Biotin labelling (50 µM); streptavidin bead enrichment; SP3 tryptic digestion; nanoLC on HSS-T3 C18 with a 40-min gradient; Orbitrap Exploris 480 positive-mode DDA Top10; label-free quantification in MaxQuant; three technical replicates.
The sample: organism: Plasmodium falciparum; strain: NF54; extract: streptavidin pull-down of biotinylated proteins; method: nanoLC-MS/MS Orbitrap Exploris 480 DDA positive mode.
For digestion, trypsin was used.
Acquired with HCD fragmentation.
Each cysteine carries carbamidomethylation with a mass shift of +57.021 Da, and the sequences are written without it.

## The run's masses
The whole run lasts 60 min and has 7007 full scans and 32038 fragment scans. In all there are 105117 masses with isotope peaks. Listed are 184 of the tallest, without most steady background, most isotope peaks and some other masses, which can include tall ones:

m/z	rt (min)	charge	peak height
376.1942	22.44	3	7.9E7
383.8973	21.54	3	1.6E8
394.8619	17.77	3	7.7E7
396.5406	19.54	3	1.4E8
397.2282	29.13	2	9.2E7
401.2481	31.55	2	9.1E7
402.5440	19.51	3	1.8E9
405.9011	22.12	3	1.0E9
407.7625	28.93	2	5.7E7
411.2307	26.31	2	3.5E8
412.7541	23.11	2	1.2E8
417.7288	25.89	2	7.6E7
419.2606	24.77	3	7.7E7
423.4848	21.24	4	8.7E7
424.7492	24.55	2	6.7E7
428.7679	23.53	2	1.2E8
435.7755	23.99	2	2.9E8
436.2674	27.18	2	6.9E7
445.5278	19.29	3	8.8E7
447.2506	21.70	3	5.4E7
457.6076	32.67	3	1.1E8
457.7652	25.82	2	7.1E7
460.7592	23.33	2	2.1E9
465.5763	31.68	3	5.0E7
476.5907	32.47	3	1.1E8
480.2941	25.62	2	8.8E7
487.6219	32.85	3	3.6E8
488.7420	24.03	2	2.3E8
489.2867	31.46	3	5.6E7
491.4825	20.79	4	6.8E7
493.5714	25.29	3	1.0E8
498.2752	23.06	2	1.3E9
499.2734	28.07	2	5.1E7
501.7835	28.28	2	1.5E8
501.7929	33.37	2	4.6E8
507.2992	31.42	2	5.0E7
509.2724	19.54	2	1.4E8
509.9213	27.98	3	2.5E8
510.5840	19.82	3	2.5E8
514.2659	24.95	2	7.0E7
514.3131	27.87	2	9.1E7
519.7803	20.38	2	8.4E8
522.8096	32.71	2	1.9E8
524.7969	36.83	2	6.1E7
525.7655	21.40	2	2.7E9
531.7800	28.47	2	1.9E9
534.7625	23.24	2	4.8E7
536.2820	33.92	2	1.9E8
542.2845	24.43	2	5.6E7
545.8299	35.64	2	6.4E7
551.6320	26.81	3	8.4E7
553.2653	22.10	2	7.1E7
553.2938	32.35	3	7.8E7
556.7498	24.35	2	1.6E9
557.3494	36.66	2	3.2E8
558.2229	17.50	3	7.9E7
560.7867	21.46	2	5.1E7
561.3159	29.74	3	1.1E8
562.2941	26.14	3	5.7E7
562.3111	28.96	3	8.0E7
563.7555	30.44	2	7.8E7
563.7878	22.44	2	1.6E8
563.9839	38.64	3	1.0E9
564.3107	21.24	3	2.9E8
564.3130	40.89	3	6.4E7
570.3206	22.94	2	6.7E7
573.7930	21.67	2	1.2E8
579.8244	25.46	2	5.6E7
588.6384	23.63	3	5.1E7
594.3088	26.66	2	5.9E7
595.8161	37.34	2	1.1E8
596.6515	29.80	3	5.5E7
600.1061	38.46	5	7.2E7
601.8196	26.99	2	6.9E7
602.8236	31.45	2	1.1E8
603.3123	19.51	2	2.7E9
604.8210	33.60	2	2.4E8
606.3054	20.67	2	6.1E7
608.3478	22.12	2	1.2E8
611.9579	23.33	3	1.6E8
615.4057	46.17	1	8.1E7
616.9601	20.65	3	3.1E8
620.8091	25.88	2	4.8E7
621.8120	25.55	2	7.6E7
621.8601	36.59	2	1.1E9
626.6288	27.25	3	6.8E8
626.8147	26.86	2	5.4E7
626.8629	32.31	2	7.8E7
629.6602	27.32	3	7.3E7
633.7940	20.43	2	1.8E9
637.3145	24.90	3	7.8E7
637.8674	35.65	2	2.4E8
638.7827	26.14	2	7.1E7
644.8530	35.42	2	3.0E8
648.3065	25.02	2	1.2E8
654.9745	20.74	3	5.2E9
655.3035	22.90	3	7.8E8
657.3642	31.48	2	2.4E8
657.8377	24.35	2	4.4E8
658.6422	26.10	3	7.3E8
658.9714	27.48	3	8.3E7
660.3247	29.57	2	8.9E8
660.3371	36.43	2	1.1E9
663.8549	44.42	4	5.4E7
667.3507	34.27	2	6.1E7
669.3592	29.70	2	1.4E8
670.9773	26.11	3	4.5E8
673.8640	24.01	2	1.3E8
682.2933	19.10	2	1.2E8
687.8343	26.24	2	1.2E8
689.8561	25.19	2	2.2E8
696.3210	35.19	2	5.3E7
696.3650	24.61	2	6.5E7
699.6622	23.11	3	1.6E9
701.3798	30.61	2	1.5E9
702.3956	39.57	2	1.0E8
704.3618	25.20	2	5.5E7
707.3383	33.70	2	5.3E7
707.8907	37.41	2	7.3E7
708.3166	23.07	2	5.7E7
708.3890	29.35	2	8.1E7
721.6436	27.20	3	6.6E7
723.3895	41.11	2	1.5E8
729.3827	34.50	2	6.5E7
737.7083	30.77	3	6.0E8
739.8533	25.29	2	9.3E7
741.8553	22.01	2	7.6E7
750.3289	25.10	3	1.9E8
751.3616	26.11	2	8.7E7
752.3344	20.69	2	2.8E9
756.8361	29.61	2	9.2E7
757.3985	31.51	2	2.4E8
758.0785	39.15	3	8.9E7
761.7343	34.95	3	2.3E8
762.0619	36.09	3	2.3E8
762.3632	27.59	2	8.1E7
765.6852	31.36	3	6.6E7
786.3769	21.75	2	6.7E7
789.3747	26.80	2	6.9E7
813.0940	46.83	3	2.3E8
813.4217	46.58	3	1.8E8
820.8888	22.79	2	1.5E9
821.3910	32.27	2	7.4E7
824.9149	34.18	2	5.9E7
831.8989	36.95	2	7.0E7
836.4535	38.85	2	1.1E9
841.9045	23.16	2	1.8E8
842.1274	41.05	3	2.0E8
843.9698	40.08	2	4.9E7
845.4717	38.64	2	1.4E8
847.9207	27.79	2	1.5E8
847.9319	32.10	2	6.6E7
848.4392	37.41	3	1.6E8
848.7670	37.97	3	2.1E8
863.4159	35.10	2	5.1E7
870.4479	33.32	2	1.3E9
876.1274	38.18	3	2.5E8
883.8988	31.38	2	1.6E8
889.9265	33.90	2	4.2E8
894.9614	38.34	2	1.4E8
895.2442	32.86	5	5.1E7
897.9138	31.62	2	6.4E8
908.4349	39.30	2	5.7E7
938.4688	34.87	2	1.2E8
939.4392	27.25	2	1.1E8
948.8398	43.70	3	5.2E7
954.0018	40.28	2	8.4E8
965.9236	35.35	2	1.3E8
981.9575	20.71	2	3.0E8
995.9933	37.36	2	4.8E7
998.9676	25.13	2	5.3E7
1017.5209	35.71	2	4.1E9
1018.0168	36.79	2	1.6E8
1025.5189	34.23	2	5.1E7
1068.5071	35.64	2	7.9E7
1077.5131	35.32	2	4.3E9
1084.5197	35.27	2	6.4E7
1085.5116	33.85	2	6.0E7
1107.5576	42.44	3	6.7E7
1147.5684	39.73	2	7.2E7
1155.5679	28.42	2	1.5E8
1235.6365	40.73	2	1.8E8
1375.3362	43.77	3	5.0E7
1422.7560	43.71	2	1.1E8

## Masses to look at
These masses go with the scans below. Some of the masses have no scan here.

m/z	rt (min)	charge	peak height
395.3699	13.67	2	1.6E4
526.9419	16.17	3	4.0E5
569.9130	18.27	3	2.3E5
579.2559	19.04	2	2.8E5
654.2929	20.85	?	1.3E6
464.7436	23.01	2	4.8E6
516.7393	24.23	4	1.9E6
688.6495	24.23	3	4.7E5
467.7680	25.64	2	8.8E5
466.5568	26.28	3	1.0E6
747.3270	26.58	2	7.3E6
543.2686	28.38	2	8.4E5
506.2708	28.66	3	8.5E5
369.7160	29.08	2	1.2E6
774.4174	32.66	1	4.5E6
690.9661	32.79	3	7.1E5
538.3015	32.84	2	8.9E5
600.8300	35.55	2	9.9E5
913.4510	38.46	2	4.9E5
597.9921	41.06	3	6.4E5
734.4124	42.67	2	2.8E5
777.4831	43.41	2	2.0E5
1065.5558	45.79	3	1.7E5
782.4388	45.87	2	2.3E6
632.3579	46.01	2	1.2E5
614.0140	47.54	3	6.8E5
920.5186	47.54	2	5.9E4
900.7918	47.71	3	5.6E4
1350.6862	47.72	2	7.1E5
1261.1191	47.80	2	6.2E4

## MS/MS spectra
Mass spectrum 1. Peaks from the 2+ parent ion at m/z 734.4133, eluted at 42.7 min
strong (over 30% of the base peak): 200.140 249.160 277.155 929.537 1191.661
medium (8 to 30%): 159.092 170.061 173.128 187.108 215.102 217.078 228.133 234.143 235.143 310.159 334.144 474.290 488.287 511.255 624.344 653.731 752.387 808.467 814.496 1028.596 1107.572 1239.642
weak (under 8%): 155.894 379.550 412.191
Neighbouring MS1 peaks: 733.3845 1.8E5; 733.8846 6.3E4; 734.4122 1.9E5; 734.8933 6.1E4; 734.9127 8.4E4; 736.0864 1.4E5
Annotated peaks: int(VD-CO) = 187.108 | int(NL-CO) = 200.140 | int(VD) = 215.102 | int(NL) = 228.133 | a2 = 249.160 | b2 = 277.155 | y4 = 474.290 | y7 = 814.496 | y8 = 929.537 | y9 = 1028.596 | y10 = 1191.661
Matches:
1. YIYVDNLLDVIK (high, 90%)

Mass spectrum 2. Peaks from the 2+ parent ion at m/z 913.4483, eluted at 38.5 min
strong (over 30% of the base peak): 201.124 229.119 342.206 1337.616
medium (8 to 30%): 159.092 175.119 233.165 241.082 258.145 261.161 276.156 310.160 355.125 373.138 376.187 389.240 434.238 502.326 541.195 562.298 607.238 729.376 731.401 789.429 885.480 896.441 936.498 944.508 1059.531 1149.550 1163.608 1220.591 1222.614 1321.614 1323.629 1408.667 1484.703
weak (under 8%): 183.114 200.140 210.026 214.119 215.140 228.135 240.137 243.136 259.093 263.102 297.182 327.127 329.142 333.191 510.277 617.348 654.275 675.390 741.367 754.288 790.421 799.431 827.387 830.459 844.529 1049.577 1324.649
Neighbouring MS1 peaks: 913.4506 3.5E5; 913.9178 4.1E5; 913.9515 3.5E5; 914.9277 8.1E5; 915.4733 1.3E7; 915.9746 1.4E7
Annotated peaks: a2 = 201.124 | int(NV) = 214.119 | int(IE-CO) = 215.140 | b2 = 229.119 | int(LF-CO) = 233.165 | int(IE) = 243.136 | y2-H2O = 258.145 | int(LF) = 261.161 | int(FD) = 263.102 | y2 = 276.156 | b3 = 342.206 | int(LFD) = 376.187 | y3 = 389.240 | y4 = 502.326 | int(FDYD) = 541.195 | y5 = 617.348 | y6 = 731.401 | y7 = 830.459 | y8 = 944.508 | y9 = 1059.531 | y10 = 1222.614 | y11 = 1337.616 | y12 = 1484.703
Matches:
1. DILFDYDNVNDIIEK (very high, 99%)
Apparently also in the isolation window: EENMCNLFNIQTWK [z=2] - b2 = 259.093 | y2 = 333.191 | b3 = 373.138 | y3 = 434.238 | y4 = 562.298 | y6 = 789.429 | y7 = 936.498 | y8 = 1049.577

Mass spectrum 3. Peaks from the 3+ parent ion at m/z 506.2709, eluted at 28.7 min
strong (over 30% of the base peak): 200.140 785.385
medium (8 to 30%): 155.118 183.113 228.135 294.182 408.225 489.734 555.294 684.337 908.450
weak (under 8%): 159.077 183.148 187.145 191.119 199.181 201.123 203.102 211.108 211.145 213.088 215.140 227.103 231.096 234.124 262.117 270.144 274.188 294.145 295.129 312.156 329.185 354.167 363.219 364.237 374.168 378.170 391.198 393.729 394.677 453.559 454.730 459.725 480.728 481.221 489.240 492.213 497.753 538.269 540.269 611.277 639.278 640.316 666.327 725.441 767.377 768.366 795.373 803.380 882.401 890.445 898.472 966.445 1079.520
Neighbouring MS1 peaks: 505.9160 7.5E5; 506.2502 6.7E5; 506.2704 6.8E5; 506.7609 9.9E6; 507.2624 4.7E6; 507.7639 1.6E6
Annotated peaks: a2 = 200.140 | b2-NH3 = 211.108 | b2 = 228.135 | y2 = 274.188 | y8 2+ = 540.269 | y5 = 640.316 | y6 = 803.380 | y7 = 966.445 | y8 = 1079.520
Matches:
1. LNPLLYYNHDVR (very high, 99%)

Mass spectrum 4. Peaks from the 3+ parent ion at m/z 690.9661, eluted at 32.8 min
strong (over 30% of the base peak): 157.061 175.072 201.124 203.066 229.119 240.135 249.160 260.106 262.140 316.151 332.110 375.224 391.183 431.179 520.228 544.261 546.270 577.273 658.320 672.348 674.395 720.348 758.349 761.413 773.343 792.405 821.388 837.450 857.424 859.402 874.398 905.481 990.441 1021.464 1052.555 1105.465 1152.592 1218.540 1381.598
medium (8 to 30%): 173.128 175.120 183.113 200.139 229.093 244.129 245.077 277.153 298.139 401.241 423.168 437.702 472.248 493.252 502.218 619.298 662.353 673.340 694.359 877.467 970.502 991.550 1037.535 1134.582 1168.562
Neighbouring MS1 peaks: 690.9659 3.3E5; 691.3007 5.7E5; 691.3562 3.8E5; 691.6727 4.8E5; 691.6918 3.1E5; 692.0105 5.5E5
Annotated peaks: a2 = 175.072 | b2 = 203.066 | y2-H2O = 244.129 | y2 = 262.140 | b3 = 332.110 | int(MQY) = 423.168 | b4 = 431.179 | y4 = 546.270 | y6 = 758.349 | y7 = 859.402 | y8 = 990.441 | y9 = 1105.465 | y10 = 1218.540 | y11 = 1381.598
Matches:
1. SDEVMQYIDMTPDHFDK (very high, 99%)

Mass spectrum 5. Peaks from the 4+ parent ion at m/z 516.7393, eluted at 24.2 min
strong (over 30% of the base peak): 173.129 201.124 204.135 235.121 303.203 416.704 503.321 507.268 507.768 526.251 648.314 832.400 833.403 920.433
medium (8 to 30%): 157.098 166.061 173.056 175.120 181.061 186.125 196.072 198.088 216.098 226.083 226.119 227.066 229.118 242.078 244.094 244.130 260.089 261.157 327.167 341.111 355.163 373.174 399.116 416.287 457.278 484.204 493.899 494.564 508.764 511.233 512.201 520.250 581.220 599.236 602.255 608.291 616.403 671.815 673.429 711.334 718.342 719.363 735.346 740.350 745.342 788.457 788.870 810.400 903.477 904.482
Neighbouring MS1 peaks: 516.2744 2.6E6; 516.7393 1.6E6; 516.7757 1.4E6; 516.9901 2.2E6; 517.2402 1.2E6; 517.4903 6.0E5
Annotated peaks: b2 = 173.056 | b3-H2O = 242.078 | y2-NH3 = 244.130 | b3 = 260.089 | y2 = 261.157 | b4-H2O = 355.163 | b4 = 373.174 | y8 2+ = 416.704 | y13 3+ = 493.899 | int(HEIM) = 511.233 | y14 3+ = 526.251 | int(PHEIM) = 608.291 | y6 = 648.314 | y12 2+ = 671.815 | y7 = 735.346 | y13 2+ = 740.350 | int(PHEIMH) = 745.342 | y14 2+ = 788.870 | y8 = 832.400
Matches:
1. N(deam)GSIDPHEIMHPSGCGINK (very high, 98%)

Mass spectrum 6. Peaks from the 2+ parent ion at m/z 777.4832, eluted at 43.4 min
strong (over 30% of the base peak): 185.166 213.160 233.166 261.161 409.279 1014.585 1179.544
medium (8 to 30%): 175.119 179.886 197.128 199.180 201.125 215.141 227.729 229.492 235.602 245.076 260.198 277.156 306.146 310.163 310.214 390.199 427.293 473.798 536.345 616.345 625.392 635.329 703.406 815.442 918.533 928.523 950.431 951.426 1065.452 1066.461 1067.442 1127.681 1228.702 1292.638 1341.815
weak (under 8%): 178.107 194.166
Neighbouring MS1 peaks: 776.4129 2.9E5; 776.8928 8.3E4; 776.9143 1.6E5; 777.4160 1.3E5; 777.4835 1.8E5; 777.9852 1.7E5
Annotated peaks: a2 = 185.166 | b2 = 213.160 | y3 = 390.199 | b4-H2O = 409.279 | b4 = 427.293 | int(PTLSLI) = 625.392 | y6 = 703.406 | y9 = 1014.585 | y10 = 1127.681 | y11 = 1228.702 | y12 = 1341.815
Matches:
1. VILTLPTLSLINEK (high, 90%)

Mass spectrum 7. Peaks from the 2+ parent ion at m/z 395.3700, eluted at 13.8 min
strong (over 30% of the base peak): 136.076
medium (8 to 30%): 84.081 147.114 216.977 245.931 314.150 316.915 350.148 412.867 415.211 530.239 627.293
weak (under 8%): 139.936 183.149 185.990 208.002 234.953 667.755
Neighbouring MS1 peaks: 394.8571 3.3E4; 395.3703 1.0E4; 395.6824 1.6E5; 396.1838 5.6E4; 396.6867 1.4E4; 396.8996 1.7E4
Annotated peaks: -
Matches: no peptide assigned

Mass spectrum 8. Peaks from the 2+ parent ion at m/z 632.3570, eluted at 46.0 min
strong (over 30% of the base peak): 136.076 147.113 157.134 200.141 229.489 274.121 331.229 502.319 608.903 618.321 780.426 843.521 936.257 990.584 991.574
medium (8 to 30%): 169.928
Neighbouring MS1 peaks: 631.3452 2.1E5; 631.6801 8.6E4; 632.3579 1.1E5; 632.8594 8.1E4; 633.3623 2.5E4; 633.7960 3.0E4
Annotated peaks: y1 = 147.113 | b2 = 274.121 | y4 = 502.319 | y7 = 843.521 | y8 = 990.584
Matches:
1. ICFDLIELLK (high, 90%)

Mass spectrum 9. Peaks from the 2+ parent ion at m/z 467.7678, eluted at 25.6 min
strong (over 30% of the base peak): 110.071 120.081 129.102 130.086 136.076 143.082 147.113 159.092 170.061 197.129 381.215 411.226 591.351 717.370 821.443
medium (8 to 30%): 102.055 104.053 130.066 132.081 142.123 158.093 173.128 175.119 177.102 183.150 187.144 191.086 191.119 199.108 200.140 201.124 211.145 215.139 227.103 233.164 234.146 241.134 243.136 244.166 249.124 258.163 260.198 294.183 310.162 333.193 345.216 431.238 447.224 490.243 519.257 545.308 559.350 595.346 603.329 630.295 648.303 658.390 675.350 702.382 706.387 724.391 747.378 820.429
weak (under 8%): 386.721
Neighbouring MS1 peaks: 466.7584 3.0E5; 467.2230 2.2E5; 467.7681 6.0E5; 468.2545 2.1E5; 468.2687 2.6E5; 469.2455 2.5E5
Annotated peaks: imm(E) = 102.055 | imm(F) = 120.081 | y1-H2O = 129.102 | y1-NH3 = 130.086 | y1 = 147.113 | a2 = 183.150 | b2 = 211.145 | y2 = 234.146 | y7 2+ = 411.226 | y5 = 595.346 | y6 = 724.391 | y7 = 821.443
Matches:
1. LPETFISK (high, 95%)

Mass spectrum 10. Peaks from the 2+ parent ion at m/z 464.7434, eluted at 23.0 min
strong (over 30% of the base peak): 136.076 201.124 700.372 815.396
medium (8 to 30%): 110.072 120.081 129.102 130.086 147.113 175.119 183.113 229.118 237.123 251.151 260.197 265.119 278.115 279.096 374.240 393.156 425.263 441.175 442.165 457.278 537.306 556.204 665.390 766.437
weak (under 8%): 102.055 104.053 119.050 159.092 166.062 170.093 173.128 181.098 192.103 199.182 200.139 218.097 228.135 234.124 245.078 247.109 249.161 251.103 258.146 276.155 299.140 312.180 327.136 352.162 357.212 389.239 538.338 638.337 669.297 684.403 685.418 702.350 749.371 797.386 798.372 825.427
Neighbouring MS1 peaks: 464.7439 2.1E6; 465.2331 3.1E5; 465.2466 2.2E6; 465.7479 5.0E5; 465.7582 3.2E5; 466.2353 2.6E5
Annotated peaks: y1-H2O = 129.102 | y1-NH3 = 130.086 | imm(Y) = 136.076 | y1 = 147.113 | int(NI-CO) = 200.139 | a2 = 201.124 | int(NI) = 228.135 | b2 = 229.118 | int(DY-CO) = 251.103 | y2 = 260.197 | int(YN) = 278.115 | int(DY) = 279.096 | int(YY-CO) = 299.140 | int(YY) = 327.136 | y3-NH3 = 357.212 | y3 = 374.240 | int(YYN) = 441.175 | int(DYY) = 442.165 | y4 = 537.306 | int(DYYN) = 556.204 | b5 = 669.297 | y5 = 700.372 | y6-H2O = 797.386 | y6-NH3 = 798.372 | y6 = 815.396
Matches:
1. IDYYNIK (very high, 99%)

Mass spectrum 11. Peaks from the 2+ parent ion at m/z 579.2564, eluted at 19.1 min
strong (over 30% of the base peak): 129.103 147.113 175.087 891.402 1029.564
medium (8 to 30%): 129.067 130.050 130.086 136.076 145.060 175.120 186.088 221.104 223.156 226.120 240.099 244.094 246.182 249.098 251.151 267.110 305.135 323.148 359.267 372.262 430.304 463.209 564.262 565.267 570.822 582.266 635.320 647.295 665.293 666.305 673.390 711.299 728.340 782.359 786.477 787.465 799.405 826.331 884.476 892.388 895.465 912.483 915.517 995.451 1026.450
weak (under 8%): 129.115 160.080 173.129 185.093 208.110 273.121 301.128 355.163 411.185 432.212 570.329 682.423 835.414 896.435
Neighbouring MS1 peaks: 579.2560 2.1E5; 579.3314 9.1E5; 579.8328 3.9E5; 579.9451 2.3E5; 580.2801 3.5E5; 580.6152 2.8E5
Annotated peaks: imm(R) = 129.115 | imm(Y) = 136.076 | y1 = 175.120 | b2-H2O = 249.098 | b2 = 267.110 | y5 = 728.340 | y6 = 891.402
Matches:
1. EHYYNFER (high, 95%)
Apparently also in the isolation window: KNEINEAIVK [z=2] - y1 = 147.113 | y2 = 246.182 | y3 = 359.267 | y4 = 430.304 | y6 = 673.390 | y7 = 786.477 | b8 = 912.483 | y8 = 915.517 | y9 = 1029.564

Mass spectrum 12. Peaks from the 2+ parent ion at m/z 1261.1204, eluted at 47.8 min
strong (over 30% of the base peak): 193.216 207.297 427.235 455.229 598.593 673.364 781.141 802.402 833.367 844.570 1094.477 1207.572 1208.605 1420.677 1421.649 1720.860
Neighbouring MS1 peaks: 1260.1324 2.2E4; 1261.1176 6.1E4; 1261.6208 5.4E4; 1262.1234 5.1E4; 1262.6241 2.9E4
Annotated peaks: b4-H2O = 455.229 | b7 = 802.402 | y7 = 833.367 | y9 = 1094.477 | y10 = 1207.572 | y12 = 1420.677
Matches:
1. EPFVSELWINVINFNVEDDNK (high, 90%)

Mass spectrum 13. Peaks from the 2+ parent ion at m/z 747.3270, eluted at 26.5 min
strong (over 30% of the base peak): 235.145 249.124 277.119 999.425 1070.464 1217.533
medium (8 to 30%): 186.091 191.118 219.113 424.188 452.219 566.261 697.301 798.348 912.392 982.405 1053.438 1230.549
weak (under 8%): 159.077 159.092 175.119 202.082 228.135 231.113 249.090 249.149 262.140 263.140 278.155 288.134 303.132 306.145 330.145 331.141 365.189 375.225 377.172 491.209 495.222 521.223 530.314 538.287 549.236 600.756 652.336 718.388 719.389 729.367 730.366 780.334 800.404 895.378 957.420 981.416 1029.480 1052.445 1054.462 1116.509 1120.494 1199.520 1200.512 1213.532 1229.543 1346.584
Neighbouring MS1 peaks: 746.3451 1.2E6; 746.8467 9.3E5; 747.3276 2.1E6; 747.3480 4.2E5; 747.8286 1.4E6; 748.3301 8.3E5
Annotated peaks: int(AS) = 159.077 | int(FA-CO) = 191.118 | int(SN) = 202.082 | int(FA) = 219.113 | a2 = 249.124 | b2 = 277.119 | y2 = 278.155 | int(FAS-H2O) = 288.134 | int(SNT) = 303.132 | int(FAS) = 306.145 | y3 = 365.189 | b3 = 424.188 | y4 = 452.219 | y9-H2O 2+ = 491.209 | b4 = 495.222 | y5-NH3 = 549.236 | y5 = 566.261 | y11-NH3 2+ = 600.756 | y6 = 697.301 | y7 = 798.348 | y8 = 912.392 | y9-H2O = 981.416 | y9-NH3 = 982.405 | y9 = 999.425 | y10-H2O = 1052.445 | y10-NH3 = 1053.438 | y10 = 1070.464 | y11-H2O = 1199.520 | y11-NH3 = 1200.512 | y11 = 1217.533 | y12 = 1346.584
Matches:
1. FEFASNTMNSSMK (very high, 99%)
Apparently also in the isolation window: YVNSNDFNYLDK [z=2] - y2 = 262.140 | b2 = 263.140 | y3 = 375.225 | y4 = 538.287 | y5 = 652.336 | y10 = 1229.543 | b10 = 1230.549

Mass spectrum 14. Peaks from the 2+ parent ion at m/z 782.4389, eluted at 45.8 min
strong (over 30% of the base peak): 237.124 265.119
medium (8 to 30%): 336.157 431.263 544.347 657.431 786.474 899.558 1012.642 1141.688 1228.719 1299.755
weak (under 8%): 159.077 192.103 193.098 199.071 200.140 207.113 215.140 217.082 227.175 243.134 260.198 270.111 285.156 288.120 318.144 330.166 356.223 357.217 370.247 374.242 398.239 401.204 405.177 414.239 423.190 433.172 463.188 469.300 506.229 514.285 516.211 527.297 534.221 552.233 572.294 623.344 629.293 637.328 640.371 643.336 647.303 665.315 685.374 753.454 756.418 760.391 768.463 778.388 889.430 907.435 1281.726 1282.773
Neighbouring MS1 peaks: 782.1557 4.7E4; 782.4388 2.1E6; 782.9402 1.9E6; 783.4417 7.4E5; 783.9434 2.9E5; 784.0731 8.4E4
Annotated peaks: int(AS) = 159.077 | int(SE-H2O) = 199.071 | int(EL-CO) = 215.140 | int(SE) = 217.082 | int(LI) = 227.175 | a2 = 237.124 | int(EL) = 243.134 | y2 = 260.198 | b2 = 265.119 | int(ASE-H2O) = 270.111 | int(IGN) = 285.156 | int(ASE) = 288.120 | b3-H2O = 318.144 | int(SEL) = 330.166 | b3 = 336.157 | y3-NH3 = 357.217 | y3 = 374.242 | int(IIGN) = 398.239 | int(ASEL) = 401.204 | b4-H2O = 405.177 | y4-NH3 = 414.239 | b4 = 423.190 | y4 = 431.263 | int(LIEI) = 469.300 | b5-H2O = 534.221 | y5 = 544.347 | b5 = 552.233 | b6-H2O = 647.303 | y6 = 657.431 | b6 = 665.315 | b7-H2O = 760.391 | y7-H2O = 768.463 | y7 = 786.474 | b8-H2O = 889.430 | y8 = 899.558 | b8 = 907.435 | y9 = 1012.642 | y10 = 1141.688 | y11 = 1228.719 | y12 = 1299.755
Matches:
1. TYASELIEIIGNIK (very high, 99%)

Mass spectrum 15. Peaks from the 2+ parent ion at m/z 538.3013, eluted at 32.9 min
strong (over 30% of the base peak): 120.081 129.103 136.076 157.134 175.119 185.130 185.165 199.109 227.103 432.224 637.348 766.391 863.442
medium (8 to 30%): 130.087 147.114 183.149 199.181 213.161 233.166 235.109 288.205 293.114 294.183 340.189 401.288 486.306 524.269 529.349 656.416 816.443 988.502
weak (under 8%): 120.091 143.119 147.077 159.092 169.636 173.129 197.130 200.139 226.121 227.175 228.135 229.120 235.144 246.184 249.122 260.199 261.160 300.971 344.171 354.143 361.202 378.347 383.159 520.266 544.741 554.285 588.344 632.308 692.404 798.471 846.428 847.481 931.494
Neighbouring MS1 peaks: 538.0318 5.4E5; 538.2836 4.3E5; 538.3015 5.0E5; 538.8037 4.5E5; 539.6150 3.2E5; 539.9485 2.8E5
Annotated peaks: imm(Y) = 136.076 | imm(W) = 159.092 | y1 = 175.119 | a2 = 185.165 | int(VP) = 197.130 | int(PE-CO) = 199.109 | b2 = 213.161 | int(PE) = 227.103 | int(PEL) = 340.189 | y2-NH3 = 344.171 | y2 = 361.202 | y6 2+ = 432.224 | y3 = 524.269 | y4 = 637.348 | y5 = 766.391 | y6-NH3 = 846.428 | y6 = 863.442
Matches:
1. IVPELYWR (very high, 99%)

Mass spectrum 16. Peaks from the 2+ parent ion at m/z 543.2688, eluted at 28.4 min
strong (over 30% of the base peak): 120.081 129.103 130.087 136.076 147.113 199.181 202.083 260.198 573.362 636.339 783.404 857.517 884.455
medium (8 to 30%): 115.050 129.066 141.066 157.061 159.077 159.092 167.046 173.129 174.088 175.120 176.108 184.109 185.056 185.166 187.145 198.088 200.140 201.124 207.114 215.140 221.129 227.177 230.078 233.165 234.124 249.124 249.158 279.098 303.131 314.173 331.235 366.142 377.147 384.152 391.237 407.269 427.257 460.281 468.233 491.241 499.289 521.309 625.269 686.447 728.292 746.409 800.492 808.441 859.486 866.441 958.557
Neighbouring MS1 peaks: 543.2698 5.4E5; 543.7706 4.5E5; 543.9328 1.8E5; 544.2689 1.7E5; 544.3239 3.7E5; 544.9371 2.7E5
Annotated peaks: imm(F) = 120.081 | y1-H2O = 129.103 | y1-NH3 = 130.087 | y1 = 147.113 | a2 = 174.088 | b2-NH3 = 185.056 | b2 = 202.083 | y2 = 260.198 | b3 = 303.131 | int(FDN) = 377.147 | y3 = 407.269 | y8-NH3 2+ = 491.241 | y4 = 521.309 | y5 = 636.339 | y6 = 783.404 | y7-H2O = 866.441 | y7 = 884.455
Matches:
1. SNTFDNFIK (very high, 99%)

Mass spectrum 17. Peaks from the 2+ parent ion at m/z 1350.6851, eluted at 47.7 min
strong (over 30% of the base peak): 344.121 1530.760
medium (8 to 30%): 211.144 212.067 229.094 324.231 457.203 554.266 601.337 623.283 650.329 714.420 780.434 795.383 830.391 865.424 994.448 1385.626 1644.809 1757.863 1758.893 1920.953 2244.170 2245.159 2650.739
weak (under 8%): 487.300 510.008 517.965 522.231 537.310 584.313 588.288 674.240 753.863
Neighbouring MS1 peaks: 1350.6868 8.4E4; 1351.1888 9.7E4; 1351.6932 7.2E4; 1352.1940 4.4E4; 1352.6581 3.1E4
Annotated peaks: int(LP) = 211.144 | b2-NH3 = 212.067 | b2 = 229.094 | int(LPL) = 324.231 | b3 = 344.121 | b4 = 457.203 | y4 = 537.310 | b5 = 554.266 | int(PLLYN) = 601.337 | int(PFNYT) = 623.283 | int(PLLYNI) = 714.420 | b7 = 780.434 | y6 = 795.383 | y12 = 1530.760 | y14 = 1757.863 | y15 = 1920.953 | y18 = 2244.170 | y18 M+1 = 2245.159
Matches:
1. NNDLPLLYNIPFNYTLEELYNK (high, 90%)

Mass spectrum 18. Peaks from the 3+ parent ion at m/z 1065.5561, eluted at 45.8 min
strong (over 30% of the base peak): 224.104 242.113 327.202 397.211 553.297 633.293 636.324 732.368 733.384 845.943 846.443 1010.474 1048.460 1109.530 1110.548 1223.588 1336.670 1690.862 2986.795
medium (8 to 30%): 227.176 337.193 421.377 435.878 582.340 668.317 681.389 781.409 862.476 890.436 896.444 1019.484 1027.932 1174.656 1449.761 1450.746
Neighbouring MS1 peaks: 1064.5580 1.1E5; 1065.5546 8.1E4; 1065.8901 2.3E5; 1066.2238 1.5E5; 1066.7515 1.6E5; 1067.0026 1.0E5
Annotated peaks: int(PGS-H2O) = 224.104 | b2 = 227.176 | int(PGS) = 242.113 | int(NLV) = 327.202 | y3 = 397.211 | y5 = 553.297 | y6 = 668.317 | b6-NH3 = 732.368 | y7 = 781.409 | y16 2+ = 845.943 | y16 2+ M+1 = 846.443 | b7 = 862.476 | y8 = 896.444 | y9 = 1010.474 | y10 = 1109.530 | b10 = 1174.656 | y11 = 1223.588 | y12 = 1336.670 | y13 = 1449.761 | y16 = 1690.862
Matches:
1. IIFFNNLVNVNSEPGSILNVNDLDGVSYK (very high, 99%)

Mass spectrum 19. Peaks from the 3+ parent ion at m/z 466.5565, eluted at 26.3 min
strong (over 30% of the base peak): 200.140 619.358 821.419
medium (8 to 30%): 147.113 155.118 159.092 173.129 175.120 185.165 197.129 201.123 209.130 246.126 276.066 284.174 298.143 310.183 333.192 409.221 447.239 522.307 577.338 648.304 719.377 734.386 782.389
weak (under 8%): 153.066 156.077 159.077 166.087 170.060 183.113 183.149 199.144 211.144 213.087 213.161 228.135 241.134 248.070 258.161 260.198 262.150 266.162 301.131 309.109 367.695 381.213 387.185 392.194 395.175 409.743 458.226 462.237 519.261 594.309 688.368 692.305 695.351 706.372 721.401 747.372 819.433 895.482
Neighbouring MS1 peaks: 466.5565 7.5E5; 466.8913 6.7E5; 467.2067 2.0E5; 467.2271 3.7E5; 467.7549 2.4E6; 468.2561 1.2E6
Annotated peaks: y1 = 147.113 | a2 = 200.140 | b2 = 228.135 | y2-H2O = 266.162 | y2 = 284.174 | y3 = 447.239 | y8-H2O 2+ = 519.261 | y4 = 594.309 | y5 = 695.351 | y6 = 782.389 | y7 = 895.482
Matches:
1. NIDCLSTFYHK (very high, 99%)

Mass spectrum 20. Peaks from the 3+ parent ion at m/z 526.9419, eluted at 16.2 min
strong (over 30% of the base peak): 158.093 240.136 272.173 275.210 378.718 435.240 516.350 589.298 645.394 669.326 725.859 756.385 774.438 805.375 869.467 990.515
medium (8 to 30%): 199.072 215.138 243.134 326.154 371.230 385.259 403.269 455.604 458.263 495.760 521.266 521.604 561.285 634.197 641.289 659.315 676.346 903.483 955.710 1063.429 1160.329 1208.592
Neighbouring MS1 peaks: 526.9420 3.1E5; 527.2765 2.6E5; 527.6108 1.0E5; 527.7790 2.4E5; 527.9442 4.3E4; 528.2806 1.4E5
Annotated peaks: int(IE-CO) = 215.138 | int(IE) = 243.134 | y2 = 275.210 | b3 = 371.230 | y6-H2O 2+ = 378.718 | y3-H2O = 385.259 | y3 = 403.269 | b4 = 458.263 | y8 2+ = 495.760 | y4 = 516.350 | precursor-NH3 3+ = 521.266 | precursor-NH3 3+ M+1 = 521.604 | y9 2+ = 561.285 | b5 = 589.298 | y5 = 645.394 | b6-NH3 = 659.315 | y11 2+ = 669.326 | b6 = 676.346 | y12 2+ = 725.859 | y6 = 774.438 | b7 = 805.375 | y7 = 903.483 | y8 = 990.515 | y10 = 1208.592
Matches:
1. KIESMSEEEIQKK (very high, 99%)

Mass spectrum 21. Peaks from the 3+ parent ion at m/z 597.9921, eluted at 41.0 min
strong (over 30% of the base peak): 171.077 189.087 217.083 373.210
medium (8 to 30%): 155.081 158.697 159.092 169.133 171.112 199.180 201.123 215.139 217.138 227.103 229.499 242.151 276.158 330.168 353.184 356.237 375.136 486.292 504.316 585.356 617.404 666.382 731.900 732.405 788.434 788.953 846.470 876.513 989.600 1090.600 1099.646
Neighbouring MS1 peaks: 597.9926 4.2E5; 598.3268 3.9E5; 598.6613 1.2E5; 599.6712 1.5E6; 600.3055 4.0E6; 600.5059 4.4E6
Annotated peaks: a2 = 189.087 | b2 = 217.083 | int(PE) = 227.103 | y2 = 276.158 | b3 = 330.168 | y3 = 373.210 | int(MEN) = 375.136 | y4 = 486.292 | int(VIKY) = 504.316 | y5 = 585.356 | y11 2+ = 666.382 | y12 2+ = 731.900 | y12 2+ M+1 = 732.405 | y13 2+ = 788.434 | y7 = 876.513 | y8 = 989.600
Matches:
1. TDLMENVIKYVIPEK (very high, 99%)

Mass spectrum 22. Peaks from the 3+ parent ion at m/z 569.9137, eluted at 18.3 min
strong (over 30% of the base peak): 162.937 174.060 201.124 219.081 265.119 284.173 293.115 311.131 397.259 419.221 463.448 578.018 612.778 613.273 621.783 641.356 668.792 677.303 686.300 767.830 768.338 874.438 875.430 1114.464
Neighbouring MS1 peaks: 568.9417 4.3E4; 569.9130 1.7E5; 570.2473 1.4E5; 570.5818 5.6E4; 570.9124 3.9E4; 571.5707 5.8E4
Annotated peaks: b1 = 174.060 | int(YE-CO) = 265.119 | y2 = 284.173 | int(YE) = 293.115 | y3 = 397.259 | y10-H2O 2+ = 612.778 | y10-NH3 2+ = 613.273 | y10 2+ = 621.783 | y11-H2O 2+ = 677.303 | y11 2+ = 686.300 | y12 2+ = 767.830 | y12 2+ M+1 = 768.338
Matches:
1. (ac)-MYEQDDEDKDIHK (high, 90%)

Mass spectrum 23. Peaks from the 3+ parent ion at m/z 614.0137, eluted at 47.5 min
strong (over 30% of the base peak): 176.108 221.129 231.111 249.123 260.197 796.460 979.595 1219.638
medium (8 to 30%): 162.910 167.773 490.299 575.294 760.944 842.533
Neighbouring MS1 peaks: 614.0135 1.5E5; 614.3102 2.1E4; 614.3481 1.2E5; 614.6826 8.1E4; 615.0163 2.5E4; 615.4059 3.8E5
Annotated peaks: a2 = 221.129 | b2-H2O = 231.111 | b2 = 249.123 | y2 = 260.197 | y9 2+ = 490.299 | y14 2+ = 760.944 | y15 2+ = 796.460 | y8 = 842.533 | y9 = 979.595
Matches:
1. FTAGLEELHGVLEAILK (high, 90%)

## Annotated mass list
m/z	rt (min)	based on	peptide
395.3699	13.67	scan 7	not assigned
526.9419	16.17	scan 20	KIESMSEEEIQKK
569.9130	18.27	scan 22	(ac)-MYEQDDEDKDIHK
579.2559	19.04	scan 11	EHYYNFER
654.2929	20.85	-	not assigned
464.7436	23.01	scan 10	IDYYNIK
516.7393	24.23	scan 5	N(deam)GSIDPHEIMHPSGCGINK
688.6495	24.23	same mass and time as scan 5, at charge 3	N(deam)GSIDPHEIMHPSGCGINK
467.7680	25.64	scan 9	LPETFISK
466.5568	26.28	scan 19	NIDCLSTFYHK
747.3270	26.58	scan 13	FEFASNTMNSSMK
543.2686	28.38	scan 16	SNTFDNFIK
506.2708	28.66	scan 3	LNPLLYYNHDVR
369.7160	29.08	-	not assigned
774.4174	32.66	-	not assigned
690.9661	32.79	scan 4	SDEVMQYIDMTPDHFDK
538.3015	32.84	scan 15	IVPELYWR
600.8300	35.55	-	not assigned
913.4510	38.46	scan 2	DILFDYDNVNDIIEK
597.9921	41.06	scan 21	TDLMENVIKYVIPEK
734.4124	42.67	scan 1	YIYVDNLLDVIK
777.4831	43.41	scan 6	VILTLPTLSLINEK
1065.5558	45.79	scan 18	IIFFNNLVNVNSEPGSILNVNDLDGVSYK
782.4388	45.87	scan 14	TYASELIEIIGNIK
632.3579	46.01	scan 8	ICFDLIELLK
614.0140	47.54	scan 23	FTAGLEELHGVLEAILK
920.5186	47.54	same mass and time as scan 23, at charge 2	FTAGLEELHGVLEAILK
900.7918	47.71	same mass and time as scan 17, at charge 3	NNDLPLLYNIPFNYTLEELYNK
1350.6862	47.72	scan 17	NNDLPLLYNIPFNYTLEELYNK
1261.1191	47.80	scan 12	EPFVSELWINVINFNVEDDNK